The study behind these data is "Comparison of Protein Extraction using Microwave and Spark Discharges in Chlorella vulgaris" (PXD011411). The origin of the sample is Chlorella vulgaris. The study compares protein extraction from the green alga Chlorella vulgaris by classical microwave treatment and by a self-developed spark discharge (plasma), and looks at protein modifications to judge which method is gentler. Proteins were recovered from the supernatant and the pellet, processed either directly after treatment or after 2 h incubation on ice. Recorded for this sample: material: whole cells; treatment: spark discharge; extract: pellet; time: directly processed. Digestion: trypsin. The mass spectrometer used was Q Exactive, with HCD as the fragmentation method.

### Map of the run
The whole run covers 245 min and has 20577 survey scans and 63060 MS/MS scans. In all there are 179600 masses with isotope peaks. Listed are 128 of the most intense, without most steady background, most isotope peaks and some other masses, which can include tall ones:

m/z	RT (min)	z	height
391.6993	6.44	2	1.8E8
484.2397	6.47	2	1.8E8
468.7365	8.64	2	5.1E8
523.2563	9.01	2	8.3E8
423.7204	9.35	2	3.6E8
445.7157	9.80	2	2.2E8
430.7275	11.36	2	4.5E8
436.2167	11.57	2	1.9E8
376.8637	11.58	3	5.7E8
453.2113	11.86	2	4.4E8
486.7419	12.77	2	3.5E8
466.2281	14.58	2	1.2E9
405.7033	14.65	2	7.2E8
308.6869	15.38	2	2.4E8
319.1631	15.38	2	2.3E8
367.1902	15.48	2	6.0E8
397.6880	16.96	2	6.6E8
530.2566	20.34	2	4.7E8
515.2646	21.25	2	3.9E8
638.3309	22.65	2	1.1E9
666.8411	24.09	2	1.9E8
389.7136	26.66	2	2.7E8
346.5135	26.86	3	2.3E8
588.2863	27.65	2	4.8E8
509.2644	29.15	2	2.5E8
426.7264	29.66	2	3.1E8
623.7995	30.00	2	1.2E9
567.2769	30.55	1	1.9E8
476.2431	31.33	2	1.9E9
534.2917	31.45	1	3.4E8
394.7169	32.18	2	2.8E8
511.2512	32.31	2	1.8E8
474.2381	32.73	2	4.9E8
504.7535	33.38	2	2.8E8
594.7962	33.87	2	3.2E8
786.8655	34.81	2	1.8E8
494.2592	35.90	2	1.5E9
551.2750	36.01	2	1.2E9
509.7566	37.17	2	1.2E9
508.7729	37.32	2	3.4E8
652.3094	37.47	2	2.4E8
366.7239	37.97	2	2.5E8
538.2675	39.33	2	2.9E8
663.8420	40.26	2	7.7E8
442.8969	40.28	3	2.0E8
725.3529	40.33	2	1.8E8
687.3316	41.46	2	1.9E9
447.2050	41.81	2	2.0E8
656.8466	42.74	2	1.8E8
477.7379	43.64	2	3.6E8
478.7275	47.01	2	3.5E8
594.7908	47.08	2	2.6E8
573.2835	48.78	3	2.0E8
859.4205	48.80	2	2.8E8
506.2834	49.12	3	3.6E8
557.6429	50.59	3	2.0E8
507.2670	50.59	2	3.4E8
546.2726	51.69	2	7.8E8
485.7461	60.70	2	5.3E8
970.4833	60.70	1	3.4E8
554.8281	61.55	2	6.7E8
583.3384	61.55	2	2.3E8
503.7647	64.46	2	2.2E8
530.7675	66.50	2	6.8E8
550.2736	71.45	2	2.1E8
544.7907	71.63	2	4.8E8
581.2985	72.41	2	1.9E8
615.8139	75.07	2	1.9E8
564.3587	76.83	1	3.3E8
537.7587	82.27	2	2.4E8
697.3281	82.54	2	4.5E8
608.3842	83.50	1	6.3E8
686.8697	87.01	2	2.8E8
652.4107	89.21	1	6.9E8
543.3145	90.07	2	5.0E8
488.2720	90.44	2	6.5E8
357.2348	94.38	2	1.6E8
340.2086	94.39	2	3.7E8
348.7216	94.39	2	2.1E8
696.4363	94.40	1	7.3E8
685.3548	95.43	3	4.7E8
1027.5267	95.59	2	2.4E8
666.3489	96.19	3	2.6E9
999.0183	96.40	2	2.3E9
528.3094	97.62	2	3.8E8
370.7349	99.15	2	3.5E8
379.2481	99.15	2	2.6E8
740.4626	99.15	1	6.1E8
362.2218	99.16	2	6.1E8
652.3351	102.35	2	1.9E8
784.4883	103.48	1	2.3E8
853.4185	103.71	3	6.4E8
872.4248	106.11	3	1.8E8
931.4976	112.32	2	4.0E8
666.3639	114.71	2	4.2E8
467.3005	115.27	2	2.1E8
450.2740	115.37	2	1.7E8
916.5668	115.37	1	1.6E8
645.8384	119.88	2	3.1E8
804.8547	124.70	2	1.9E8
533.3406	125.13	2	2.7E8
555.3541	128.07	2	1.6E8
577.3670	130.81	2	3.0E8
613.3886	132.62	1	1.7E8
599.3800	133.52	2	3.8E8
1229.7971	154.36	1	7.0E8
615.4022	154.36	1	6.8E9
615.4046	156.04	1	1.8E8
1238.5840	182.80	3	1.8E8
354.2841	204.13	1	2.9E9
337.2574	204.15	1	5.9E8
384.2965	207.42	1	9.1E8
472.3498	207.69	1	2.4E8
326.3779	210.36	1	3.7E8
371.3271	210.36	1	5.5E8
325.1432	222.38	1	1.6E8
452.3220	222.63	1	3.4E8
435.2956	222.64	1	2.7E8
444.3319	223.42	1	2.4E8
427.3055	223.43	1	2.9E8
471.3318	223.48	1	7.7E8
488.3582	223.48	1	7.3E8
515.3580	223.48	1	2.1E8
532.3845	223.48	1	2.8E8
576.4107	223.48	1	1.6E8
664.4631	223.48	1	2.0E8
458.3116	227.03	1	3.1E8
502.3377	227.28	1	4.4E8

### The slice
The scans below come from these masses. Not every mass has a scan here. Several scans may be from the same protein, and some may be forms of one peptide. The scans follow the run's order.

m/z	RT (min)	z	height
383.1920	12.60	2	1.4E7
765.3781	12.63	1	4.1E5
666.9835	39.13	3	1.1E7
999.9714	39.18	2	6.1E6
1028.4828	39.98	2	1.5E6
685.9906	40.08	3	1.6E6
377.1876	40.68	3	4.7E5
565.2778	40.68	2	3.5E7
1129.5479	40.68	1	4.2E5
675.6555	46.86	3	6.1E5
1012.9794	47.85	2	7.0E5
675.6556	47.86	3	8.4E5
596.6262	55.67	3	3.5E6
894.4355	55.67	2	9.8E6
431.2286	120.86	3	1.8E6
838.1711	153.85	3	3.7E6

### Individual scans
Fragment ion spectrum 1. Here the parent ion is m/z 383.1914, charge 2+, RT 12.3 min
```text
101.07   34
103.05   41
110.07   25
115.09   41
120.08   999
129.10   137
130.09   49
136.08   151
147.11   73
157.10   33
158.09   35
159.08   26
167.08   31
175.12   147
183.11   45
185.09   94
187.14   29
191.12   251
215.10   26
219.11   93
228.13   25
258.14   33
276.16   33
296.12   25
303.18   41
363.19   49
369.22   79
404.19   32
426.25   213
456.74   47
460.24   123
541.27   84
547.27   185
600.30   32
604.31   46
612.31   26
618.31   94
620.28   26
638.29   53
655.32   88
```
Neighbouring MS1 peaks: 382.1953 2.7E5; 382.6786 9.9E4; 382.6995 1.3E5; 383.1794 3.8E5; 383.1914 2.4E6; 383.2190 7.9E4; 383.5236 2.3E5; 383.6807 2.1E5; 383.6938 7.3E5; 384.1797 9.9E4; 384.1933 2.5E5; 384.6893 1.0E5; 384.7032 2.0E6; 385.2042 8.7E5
Best hit: FASPSEK
Est. probability: 99%
Protein: Uncharacterized protein (D9Q98_008305, A0A9D4TGG3)
Assigned peaks: y1 +K = 147.11, y2 +E = 276.16, y3 +S = 363.19, y4 +P = 460.24, y6 +AS = 618.31, b2 +FA = 219.11, y1-H2O = 129.10, y1-NH3 = 130.09, y2-H2O = 258.14, y6-H2O = 600.30, a2 = 191.12, int SP-CO = 157.10, int AS = 159.08, int SP-H2O = 167.08, int SP = 185.09, imm F = 120.08

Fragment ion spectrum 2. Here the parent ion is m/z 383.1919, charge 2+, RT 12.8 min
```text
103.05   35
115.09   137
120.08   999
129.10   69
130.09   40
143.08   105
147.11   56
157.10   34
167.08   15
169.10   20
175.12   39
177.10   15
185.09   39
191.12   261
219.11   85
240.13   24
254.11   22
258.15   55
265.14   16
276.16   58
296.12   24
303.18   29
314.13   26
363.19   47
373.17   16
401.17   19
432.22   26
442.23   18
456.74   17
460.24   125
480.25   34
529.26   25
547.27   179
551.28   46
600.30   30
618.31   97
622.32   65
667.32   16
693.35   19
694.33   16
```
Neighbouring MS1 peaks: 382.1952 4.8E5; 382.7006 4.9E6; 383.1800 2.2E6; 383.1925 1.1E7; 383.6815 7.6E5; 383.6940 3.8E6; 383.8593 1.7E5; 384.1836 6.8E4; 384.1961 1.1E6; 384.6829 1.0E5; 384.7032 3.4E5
The same precursor as scan 1. The peaks in common include that scan's b2, y1, y2, y3, y4 and y6.
Best hit: FASPSEK
Est. probability: 99%
Protein: Uncharacterized protein (D9Q98_008305, A0A9D4TGG3)
Assigned peaks: y1 +K = 147.11, y2 +E = 276.16, y3 +S = 363.19, y4 +P = 460.24, y5 +S = 547.27, y6 +A = 618.31, b2 +FA = 219.11, y1-H2O = 129.10, y1-NH3 = 130.09, y2-H2O = 258.15, y4-H2O = 442.23, y5-H2O = 529.26, y5-H2O++ = 265.14, y6-H2O = 600.30, a2 = 191.12, int SP-CO = 157.10, int SP-H2O = 167.08, int SP = 185.09, int PSE-H2O = 296.12, int PSE = 314.13, int SPSE = 401.17, imm F = 120.08

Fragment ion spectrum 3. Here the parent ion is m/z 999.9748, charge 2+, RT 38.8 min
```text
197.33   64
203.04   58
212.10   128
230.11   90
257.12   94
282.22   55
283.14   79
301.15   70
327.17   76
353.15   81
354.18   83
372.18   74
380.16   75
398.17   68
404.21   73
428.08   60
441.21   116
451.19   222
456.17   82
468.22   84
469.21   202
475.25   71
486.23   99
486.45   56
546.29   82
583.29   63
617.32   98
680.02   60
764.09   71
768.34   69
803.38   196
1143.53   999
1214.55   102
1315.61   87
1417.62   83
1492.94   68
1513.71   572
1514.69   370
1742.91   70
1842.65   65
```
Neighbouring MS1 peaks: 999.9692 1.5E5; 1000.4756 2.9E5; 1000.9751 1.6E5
Best hit: AGTAANPTTAPQDDAAAAGAEK
Est. probability: 99%
Protein: Uncharacterized protein (D9Q98_008305, A0A9D4TGG3)
Assigned peaks: y4 = 404.21, y5 +A = 475.25, y6 +A = 546.29, y7 +A = 617.32, y9 +DA = 803.38, y12 +PQD = 1143.53, y13 +A = 1214.55, y14 +T = 1315.61, y16 +PT = 1513.71, b3 +AGT = 230.11, b4 +A = 301.15, b5 +A = 372.18, b6 +N = 486.23, b7 +P = 583.29, b3-H2O = 212.10, b4-H2O = 283.14, b5-H2O = 354.18, b6-H2O = 468.22, b6-NH3 = 469.21, b9-NH3 = 768.34, int AAN = 257.12

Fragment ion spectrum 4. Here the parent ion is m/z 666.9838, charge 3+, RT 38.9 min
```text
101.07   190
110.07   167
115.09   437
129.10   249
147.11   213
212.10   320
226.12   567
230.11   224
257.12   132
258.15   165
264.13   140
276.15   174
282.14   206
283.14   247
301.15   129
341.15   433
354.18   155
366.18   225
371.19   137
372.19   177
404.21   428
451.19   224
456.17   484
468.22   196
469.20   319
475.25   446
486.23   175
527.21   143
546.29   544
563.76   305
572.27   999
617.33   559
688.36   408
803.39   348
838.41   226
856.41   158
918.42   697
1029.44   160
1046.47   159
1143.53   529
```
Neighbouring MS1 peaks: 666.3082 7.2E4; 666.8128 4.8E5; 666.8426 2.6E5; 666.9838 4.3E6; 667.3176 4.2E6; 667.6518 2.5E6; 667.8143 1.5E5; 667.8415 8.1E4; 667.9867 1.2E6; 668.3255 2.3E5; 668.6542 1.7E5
The same neutral mass as scan 3, at another charge and at about the same time. The peaks in common include that scan's b5, b6, y4, y5, y6, y7, y9 and y12.
Best hit: AGTAANPTTAPQDDAAAAGAEK
Est. probability: 99%
Protein: Uncharacterized protein (D9Q98_008305, A0A9D4TGG3)
Assigned peaks: y1 +K = 147.11, y2 +E = 276.15, y4 +GA = 404.21, y5 +A = 475.25, y6 +A = 546.29, y7 +A = 617.33, y8 +A = 688.36, y9 +D = 803.39, y10 +D = 918.42, y11 +Q = 1046.47, y12 +P = 1143.53, y12++ = 572.27, b3 +AGT = 230.11, b4 +A = 301.15, b5 +A = 372.19, b6 +N = 486.23, b10 = 856.41, y1-H2O = 129.10, y2-H2O = 258.15, y11-NH3 = 1029.44, y12-NH3++ = 563.76, b3-H2O = 212.10, b4-H2O = 283.14, b5-H2O = 354.18, b6-H2O = 468.22, b6-NH3 = 469.20, b10-H2O = 838.41, a2 = 101.07, int PQ = 226.12, int AAN = 257.12, int PQD = 341.15, int PTTA = 371.19, int PQDD = 456.17, int PQDDA = 527.21

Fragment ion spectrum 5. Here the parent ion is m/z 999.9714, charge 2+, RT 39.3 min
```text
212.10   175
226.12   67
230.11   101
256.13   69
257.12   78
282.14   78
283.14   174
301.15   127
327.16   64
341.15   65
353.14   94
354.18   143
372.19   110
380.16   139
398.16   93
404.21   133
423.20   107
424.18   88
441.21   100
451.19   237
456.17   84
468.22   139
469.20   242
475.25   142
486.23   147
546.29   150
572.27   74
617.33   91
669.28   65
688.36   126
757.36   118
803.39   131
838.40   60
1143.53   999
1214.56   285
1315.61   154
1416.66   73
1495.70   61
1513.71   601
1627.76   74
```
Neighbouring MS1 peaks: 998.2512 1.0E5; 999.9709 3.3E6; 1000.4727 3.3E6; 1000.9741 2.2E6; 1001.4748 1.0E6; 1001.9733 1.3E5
Same neutral mass as scan 4, in a different charge state and at about the same time. Shared peaks include that scan's y4, y5, y6, y7, y8, y9, y12 and y12++.
Best hit: AGTAANPTTAPQDDAAAAGAEK
Est. probability: 99%
Protein: Uncharacterized protein (D9Q98_008305, A0A9D4TGG3)
Assigned peaks: y4 = 404.21, y5 +A = 475.25, y6 +A = 546.29, y7 +A = 617.33, y8 +A = 688.36, y9 +D = 803.39, y12 +PQD = 1143.53, y12++ = 572.27, y13 +A = 1214.56, y14 +T = 1315.61, y15 +T = 1416.66, y16 +P = 1513.71, y16++ = 757.36, y17 +N = 1627.76, b3 +AGT = 230.11, b4 +A = 301.15, b5 +A = 372.19, b6 +N = 486.23, y16-H2O = 1495.70, b3-H2O = 212.10, b4-H2O = 283.14, b5-H2O = 354.18, b6-H2O = 468.22, b6-NH3 = 469.20, b10-H2O = 838.40, int PQ = 226.12, int AAN = 257.12, int PQD = 341.15, int PQDD = 456.17

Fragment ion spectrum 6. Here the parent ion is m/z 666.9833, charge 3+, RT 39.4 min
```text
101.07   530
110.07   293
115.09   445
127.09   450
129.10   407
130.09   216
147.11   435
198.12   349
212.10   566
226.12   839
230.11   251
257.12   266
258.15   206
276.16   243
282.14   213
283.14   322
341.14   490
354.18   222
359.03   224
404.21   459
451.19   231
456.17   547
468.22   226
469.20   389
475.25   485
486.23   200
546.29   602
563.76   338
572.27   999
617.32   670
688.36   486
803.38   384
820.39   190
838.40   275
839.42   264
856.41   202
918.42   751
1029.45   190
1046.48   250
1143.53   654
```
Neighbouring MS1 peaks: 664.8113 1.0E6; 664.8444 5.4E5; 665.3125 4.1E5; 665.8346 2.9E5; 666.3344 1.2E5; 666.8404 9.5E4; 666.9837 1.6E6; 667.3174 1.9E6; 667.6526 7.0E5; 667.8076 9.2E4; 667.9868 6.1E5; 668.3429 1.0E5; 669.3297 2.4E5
Same neutral mass as scan 5, at another charge and at about the same time. Recurring here: that scan's y4, y5, y6, y7, y8, y9, y12 and y12++.
Best hit: AGTAANPTTAPQDDAAAAGAEK
Est. probability: 99%
Protein: Uncharacterized protein (D9Q98_008305, A0A9D4TGG3)
Assigned peaks: y1 +K = 147.11, y2 +E = 276.16, y4 +GA = 404.21, y5 +A = 475.25, y6 +A = 546.29, y7 +A = 617.32, y8 +A = 688.36, y9 +D = 803.38, y10 +D = 918.42, y11 +Q = 1046.48, y12 +P = 1143.53, y12++ = 572.27, b3 +AGT = 230.11, b6 +AAN = 486.23, b10 = 856.41, y1-H2O = 129.10, y1-NH3 = 130.09, y2-H2O = 258.15, y11-NH3 = 1029.45, y12-NH3++ = 563.76, b3-H2O = 212.10, b4-H2O = 283.14, b5-H2O = 354.18, b6-H2O = 468.22, b6-NH3 = 469.20, b10-H2O = 838.40, a2 = 101.07, int PQ-CO = 198.12, int PQ = 226.12, int AAN = 257.12, int PQD = 341.14, int PQDD = 456.17

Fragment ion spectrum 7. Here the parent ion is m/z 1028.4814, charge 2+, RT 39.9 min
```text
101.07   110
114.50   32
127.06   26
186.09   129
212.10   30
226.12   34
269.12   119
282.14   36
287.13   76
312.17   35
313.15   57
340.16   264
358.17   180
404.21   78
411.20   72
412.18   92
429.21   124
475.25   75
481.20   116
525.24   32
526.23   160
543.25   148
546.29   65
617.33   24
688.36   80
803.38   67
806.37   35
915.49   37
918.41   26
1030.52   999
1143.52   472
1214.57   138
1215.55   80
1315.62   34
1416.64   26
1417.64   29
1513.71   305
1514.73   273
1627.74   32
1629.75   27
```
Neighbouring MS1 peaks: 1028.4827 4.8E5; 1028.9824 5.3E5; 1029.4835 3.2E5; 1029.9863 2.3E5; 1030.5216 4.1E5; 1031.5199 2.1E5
Best hit: (cam)-AGTAANPTTAPQDDAAAAGAEK
Est. probability: 40%
Protein: Uncharacterized protein (D9Q98_008305, A0A9D4TGG3), if the peptide is right
Assigned peaks: y4 = 404.21, y5 +A = 475.25, y6 +A = 546.29, y7 +A = 617.33, y8 +A = 688.36, y9 +D = 803.38, y10 +D = 918.41, y12 +PQ = 1143.52, y13 +A = 1214.57, y14 +T = 1315.62, y15 +T = 1416.64, y16 +P = 1513.71, y17 +N = 1627.74, b2 +(cam)-AG = 186.09, b3 +T = 287.13, b4 +A = 358.17, b5 +A = 429.21, b6 +N = 543.25, b3-H2O = 269.12, b4-H2O = 340.16, b5-H2O = 411.20, b6-H2O = 525.24, b6-NH3 = 526.23, a1 = 101.07, int NP = 212.10, int PQ = 226.12, int NPT = 313.15, int APQD = 412.18, y15 M+1 = 1417.64

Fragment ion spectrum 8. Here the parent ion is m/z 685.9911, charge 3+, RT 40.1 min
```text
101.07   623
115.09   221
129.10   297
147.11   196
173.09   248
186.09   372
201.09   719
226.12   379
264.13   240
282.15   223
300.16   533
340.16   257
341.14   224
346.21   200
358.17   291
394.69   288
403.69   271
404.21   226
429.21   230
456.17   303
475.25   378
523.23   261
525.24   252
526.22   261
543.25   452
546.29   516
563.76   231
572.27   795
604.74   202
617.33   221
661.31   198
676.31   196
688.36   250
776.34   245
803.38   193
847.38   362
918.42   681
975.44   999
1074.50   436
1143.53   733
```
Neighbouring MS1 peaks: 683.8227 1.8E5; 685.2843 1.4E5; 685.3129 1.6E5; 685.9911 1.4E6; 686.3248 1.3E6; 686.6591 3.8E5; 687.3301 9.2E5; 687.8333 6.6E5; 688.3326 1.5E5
Relative to scan 3, this peptide measures about 57.02 Da heavier. Recurring here: scan 3's y5, y6, y7, y9 and y12. Shifted by that mass: that scan's b4 to 358.17, b5 to 429.21, b6 to 543.25.
Best hit: (cam)-AGTAANPTTAPQDDAAAAGAEK
Est. probability: 65%
Protein: Uncharacterized protein (D9Q98_008305, A0A9D4TGG3), if the peptide is right
Assigned peaks: y1 +K = 147.11, y5 = 475.25, y6 +A = 546.29, y7 +A = 617.33, y8 +A = 688.36, y9 +D = 803.38, y10 +D = 918.42, y12 +PQ = 1143.53, y12++ = 572.27, b2 +(cam)-AG = 186.09, b4 +TA = 358.17, b5 +A = 429.21, b6 +N = 543.25, y1-H2O = 129.10, y12-NH3++ = 563.76, b4-H2O = 340.16, b6-H2O = 525.24, b6-NH3 = 526.22, a1 = 101.07, int TA = 173.09, int AE = 201.09, int PQ = 226.12, int PTT-H2O = 282.15, int PTT = 300.16, int PQD = 341.14, int PQDD = 456.17

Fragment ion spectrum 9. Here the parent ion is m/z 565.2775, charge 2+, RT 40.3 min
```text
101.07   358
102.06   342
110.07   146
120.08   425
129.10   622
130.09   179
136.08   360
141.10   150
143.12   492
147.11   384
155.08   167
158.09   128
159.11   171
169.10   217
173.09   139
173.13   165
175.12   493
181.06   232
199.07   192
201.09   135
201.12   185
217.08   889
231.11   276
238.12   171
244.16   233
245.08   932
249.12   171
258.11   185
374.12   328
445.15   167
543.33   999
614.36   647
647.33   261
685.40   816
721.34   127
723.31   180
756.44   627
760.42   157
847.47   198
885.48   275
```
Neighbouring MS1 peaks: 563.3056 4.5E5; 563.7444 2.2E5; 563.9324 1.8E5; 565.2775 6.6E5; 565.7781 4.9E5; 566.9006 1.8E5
Best hit: DEEAAAPAISR
Est. probability: 99%
Protein: Uncharacterized protein (D9Q98_008305, A0A9D4TGG3)
Assigned peaks: y1 +R = 175.12, y5 = 543.33, y6 +A = 614.36, y7 +A = 685.40, y8 +A = 756.44, y9 +E = 885.48, b2 +DE = 245.08, b3 +E = 374.12, b4 +A = 445.15, y1-NH3 = 158.09, a2 = 217.08, int AP-CO = 141.10, int AP = 169.10, int EA-CO = 173.09, int IS-CO = 173.13, int EA = 201.09, int IS = 201.12, imm E = 102.06

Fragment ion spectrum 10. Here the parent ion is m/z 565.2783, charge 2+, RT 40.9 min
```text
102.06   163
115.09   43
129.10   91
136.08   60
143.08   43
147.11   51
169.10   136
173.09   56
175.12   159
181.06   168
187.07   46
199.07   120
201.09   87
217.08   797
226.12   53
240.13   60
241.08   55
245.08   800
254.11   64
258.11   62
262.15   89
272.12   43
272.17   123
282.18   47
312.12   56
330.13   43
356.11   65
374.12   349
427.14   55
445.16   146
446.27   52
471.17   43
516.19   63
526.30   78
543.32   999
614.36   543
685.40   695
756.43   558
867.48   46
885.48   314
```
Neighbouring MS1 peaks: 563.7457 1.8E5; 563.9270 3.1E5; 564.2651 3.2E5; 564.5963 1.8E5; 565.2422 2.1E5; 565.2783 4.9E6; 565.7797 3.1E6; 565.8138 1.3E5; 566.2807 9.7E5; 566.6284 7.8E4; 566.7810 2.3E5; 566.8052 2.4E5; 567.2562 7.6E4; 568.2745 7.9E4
Same precursor as scan 9. The peaks in common include that scan's b3, b4, y1, y5, y6, y7, y8 and y9.
Best hit: DEEAAAPAISR
Est. probability: 99%
Protein: Uncharacterized protein (D9Q98_008305, A0A9D4TGG3)
Assigned peaks: y1 +R = 175.12, y2 +S = 262.15, y4 +AI = 446.27, y5 +P = 543.32, y5++ = 272.17, y6 +A = 614.36, y7 +A = 685.40, y8 +A = 756.43, y9 +E = 885.48, b2 +DE = 245.08, b3 +E = 374.12, b4 +A = 445.16, b5 +A = 516.19, y5-NH3 = 526.30, b3-H2O = 356.11, b4-H2O = 427.14, a2 = 217.08, int AA-CO = 115.09, int AA = 143.08, int AP = 169.10, int EA-CO = 173.09, int EA = 201.09, int AAP = 240.13, int EAA-H2O = 254.11, int EAA = 272.12, int PAI = 282.18, int EEA-H2O = 312.12, int EEA = 330.13, imm E = 102.06

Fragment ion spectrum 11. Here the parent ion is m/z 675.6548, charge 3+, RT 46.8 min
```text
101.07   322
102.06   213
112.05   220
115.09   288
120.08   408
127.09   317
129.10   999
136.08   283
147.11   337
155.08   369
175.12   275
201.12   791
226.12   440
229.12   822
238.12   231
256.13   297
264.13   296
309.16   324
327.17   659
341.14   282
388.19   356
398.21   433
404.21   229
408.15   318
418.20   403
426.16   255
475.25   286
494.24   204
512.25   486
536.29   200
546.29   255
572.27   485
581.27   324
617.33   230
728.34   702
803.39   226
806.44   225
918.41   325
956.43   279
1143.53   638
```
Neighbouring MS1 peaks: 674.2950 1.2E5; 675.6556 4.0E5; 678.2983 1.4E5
Relative to scan 3, this peptide measures about 26.01 Da heavier. Recurring here: scan 3's y4, y5, y6, y7, y9 and y12. Shifted by that mass: scan 3's b4 to 327.17, b6 to 512.25.
Best hit: (+26)-AGTAANPTTAPQDDAAAAGAEK
Est. probability: 90%
Protein: Uncharacterized protein (D9Q98_008305, A0A9D4TGG3)
Assigned peaks: y1 +K = 147.11, y4 +GAE = 404.21, y5 +A = 475.25, y6 +A = 546.29, y7 +A = 617.33, y9 +DA = 803.39, y10 +D = 918.41, y12 +PQ = 1143.53, y12++ = 572.27, b2 +(+26)-AG = 155.08, b3 +T = 256.13, b4 +A = 327.17, b5 +A = 398.21, b6 +N = 512.25, y1-H2O = 129.10, b3-H2O = 238.12, b4-H2O = 309.16, b6-H2O = 494.24, a2 = 127.09, int PQ = 226.12, int PQD = 341.14, imm Q = 101.07, imm E = 102.06

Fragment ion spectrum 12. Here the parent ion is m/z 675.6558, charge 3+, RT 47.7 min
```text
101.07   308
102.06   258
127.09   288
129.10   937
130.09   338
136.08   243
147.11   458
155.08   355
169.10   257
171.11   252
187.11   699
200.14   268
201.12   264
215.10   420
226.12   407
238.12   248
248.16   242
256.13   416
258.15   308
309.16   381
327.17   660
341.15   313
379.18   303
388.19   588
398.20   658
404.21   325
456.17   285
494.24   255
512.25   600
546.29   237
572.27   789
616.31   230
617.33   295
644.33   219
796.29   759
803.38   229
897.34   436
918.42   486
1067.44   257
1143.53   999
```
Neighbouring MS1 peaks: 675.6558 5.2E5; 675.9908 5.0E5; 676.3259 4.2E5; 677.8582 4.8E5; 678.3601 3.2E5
Same precursor as scan 11. The peaks in common include that scan's y1, y4, y6, y7, y9, y10, y12 and y12++.
Best hit: (+26)-AGTAANPTTAPQDDAAAAGAEK
Est. probability: 90%
Protein: Uncharacterized protein (D9Q98_008305, A0A9D4TGG3)
Assigned peaks: y1 +K = 147.11, y4 +GAE = 404.21, y6 +AA = 546.29, y7 +A = 617.33, y9 +DA = 803.38, y10 +D = 918.42, y12 +PQ = 1143.53, y12++ = 572.27, b2 +(+26)-AG = 155.08, b3 +T = 256.13, b4 +A = 327.17, b5 +A = 398.20, b6 +N = 512.25, y1-H2O = 129.10, y1-NH3 = 130.09, y2-H2O = 258.15, b3-H2O = 238.12, b4-H2O = 309.16, b6-H2O = 494.24, a2 = 127.09, int AP = 169.10, int PQ = 226.12, int PQD = 341.15, int PQDD = 456.17, imm Q = 101.07, imm E = 102.06

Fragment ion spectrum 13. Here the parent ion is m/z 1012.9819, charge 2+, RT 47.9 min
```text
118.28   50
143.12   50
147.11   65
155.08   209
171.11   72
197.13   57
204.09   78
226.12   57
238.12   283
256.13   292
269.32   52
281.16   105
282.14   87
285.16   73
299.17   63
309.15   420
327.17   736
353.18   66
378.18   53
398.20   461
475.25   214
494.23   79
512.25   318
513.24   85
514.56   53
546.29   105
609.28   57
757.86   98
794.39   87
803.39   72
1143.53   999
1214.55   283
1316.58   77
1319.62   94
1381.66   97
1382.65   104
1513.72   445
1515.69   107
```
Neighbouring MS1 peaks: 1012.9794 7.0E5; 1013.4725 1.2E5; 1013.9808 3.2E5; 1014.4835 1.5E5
Same neutral mass as scan 12, at another charge and at about the same time. Shared peaks include that scan's b3, b4, b5, b6, y1, y6, y9 and y12.
Best hit: (+26)-AGTAANPTTAPQDDAAAAGAEK
Est. probability: 90%
Protein: Uncharacterized protein (D9Q98_008305, A0A9D4TGG3)
Assigned peaks: y1 +K = 147.11, y5 = 475.25, y6 +A = 546.29, y9 +DAA = 803.39, y12 +PQD = 1143.53, y13 +A = 1214.55, y16 +PTT = 1513.72, b2 +(+26)-AG = 155.08, b3 +T = 256.13, b4 +A = 327.17, b5 +A = 398.20, b6 +N = 512.25, b3-H2O = 238.12, b4-H2O = 309.15, b6-H2O = 494.23, a4 = 299.17, int PQ = 226.12, int AAAA = 285.16

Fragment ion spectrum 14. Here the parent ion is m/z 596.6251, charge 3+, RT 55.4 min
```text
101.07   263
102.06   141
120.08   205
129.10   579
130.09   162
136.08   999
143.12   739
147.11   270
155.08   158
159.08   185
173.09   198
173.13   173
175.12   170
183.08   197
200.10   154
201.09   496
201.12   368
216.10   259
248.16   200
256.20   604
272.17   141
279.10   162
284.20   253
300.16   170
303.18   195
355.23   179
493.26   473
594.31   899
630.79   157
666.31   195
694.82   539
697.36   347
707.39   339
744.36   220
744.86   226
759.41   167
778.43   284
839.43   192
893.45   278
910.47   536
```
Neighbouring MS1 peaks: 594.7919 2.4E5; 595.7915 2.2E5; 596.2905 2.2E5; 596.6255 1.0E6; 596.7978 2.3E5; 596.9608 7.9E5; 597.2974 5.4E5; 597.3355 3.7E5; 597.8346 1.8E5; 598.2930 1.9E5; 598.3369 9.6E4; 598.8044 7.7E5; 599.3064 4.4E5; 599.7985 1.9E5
Best hit: LSNTTSQYDALTGSTTK
Est. probability: 99%
Protein: Uncharacterized protein (D9Q98_008305, A0A9D4TGG3)
Assigned peaks: y1 +K = 147.11, y2 +T = 248.16, y5 +GST = 493.26, y6 +T = 594.31, y7 +L = 707.39, y8 +A = 778.43, y9 +D = 893.45, b2 +LS = 201.12, y1-H2O = 129.10, y1-NH3 = 130.09, a2 = 173.13, int DAL = 300.16, imm Q = 101.07, imm Y = 136.08

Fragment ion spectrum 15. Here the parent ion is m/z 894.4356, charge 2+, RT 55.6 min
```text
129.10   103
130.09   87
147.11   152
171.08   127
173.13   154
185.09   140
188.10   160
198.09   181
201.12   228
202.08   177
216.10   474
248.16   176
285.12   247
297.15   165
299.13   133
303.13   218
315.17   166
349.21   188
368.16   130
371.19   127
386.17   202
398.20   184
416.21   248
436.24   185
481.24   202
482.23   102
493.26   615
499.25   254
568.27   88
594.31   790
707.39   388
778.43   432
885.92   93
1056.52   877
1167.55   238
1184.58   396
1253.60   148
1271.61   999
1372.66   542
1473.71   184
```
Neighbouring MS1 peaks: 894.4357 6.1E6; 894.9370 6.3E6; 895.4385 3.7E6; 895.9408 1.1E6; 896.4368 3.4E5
Same neutral mass as scan 14, at another charge and at about the same time. Recurring here: scan 14's b2, y1, y2, y5, y6, y7 and y8.
Best hit: LSNTTSQYDALTGSTTK
Est. probability: 99%
Protein: Uncharacterized protein (D9Q98_008305, A0A9D4TGG3)
Assigned peaks: y1 +K = 147.11, y2 +T = 248.16, y3 +T = 349.21, y4 +S = 436.24, y5 +G = 493.26, y6 +T = 594.31, y7 +L = 707.39, y8 +A = 778.43, y10 +YD = 1056.52, y11 +Q = 1184.58, y12 +S = 1271.61, y13 +T = 1372.66, y14 +T = 1473.71, b2 +LS = 201.12, b3 +N = 315.17, b4 +T = 416.21, y1-H2O = 129.10, y1-NH3 = 130.09, y11-NH3 = 1167.55, y12-H2O = 1253.60, b3-H2O = 297.15, b4-H2O = 398.20, b5-H2O = 499.25, a2 = 173.13, p-NH3++ = 885.92, int NT-CO = 188.10, int NT-H2O = 198.09, int SN = 202.08, int NT = 216.10, int SNT-H2O = 285.12, int SNT = 303.13

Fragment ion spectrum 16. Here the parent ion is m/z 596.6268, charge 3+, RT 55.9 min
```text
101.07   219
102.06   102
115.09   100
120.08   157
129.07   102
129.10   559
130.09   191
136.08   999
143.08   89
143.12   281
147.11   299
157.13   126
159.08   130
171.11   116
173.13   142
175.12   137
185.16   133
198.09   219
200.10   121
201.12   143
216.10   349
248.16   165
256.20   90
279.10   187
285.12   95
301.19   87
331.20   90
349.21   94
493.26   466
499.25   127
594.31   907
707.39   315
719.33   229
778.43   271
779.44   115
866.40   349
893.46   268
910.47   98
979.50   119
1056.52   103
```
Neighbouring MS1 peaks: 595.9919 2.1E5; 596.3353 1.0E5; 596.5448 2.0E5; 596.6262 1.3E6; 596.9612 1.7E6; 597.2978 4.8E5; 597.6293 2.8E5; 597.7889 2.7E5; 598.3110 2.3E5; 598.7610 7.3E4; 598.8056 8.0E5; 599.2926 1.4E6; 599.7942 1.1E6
The same neutral mass as scan 15, in a different charge state and at about the same time. Shared peaks include scan 15's y1, y2, y3, y5, y6, y7, y8 and y10.
Best hit: LSNTTSQYDALTGSTTK
Est. probability: 99%
Protein: Uncharacterized protein (D9Q98_008305, A0A9D4TGG3)
Assigned peaks: y1 +K = 147.11, y2 +T = 248.16, y3 +T = 349.21, y5 +GS = 493.26, y6 +T = 594.31, y7 +L = 707.39, y8 +A = 778.43, y9 +D = 893.46, y10 +Y = 1056.52, b2 +LS = 201.12, y1-H2O = 129.10, y1-NH3 = 130.09, y3-H2O = 331.20, b5-H2O = 499.25, a2 = 173.13, int TG = 159.08, int NT-H2O = 198.09, int NT = 216.10, int YD = 279.10, imm Q = 101.07, imm Y = 136.08

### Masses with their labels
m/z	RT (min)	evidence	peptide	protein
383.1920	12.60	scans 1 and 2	FASPSEK	Uncharacterized protein (A0A9D4TGG3)
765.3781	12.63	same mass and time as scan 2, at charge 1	FASPSEK	Uncharacterized protein (A0A9D4TGG3)
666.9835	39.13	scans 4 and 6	AGTAANPTTAPQDDAAAAGAEK	Uncharacterized protein (A0A9D4TGG3)
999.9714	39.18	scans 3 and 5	AGTAANPTTAPQDDAAAAGAEK	Uncharacterized protein (A0A9D4TGG3)
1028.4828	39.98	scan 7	(cam)-AGTAANPTTAPQDDAAAAGAEK (only a guess)	Uncharacterized protein (A0A9D4TGG3), if the peptide is right
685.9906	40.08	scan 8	(cam)-AGTAANPTTAPQDDAAAAGAEK (uncertain)	Uncharacterized protein (A0A9D4TGG3), if the peptide is right
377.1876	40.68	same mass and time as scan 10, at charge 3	DEEAAAPAISR	Uncharacterized protein (A0A9D4TGG3)
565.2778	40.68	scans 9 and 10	DEEAAAPAISR	Uncharacterized protein (A0A9D4TGG3)
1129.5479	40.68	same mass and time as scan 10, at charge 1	DEEAAAPAISR	Uncharacterized protein (A0A9D4TGG3)
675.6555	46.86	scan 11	(+26)-AGTAANPTTAPQDDAAAAGAEK	Uncharacterized protein (A0A9D4TGG3)
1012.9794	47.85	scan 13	(+26)-AGTAANPTTAPQDDAAAAGAEK	Uncharacterized protein (A0A9D4TGG3)
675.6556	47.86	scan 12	(+26)-AGTAANPTTAPQDDAAAAGAEK	Uncharacterized protein (A0A9D4TGG3)
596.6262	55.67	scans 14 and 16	LSNTTSQYDALTGSTTK	Uncharacterized protein (A0A9D4TGG3)
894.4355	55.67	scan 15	LSNTTSQYDALTGSTTK	Uncharacterized protein (A0A9D4TGG3)
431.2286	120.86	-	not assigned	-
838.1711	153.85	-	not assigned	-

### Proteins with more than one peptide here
- Scans 1, 2, 3, 4, 5, 6, 9, 10, 11, 12, 13, 14, 15 and 16: 4 peptides of Uncharacterized protein (D9Q98_008305, A0A9D4TGG3). These scans cover residues 12-29, 51-72 and 86-102 of its 522 residues. Scans 7 and 8 may belong here too.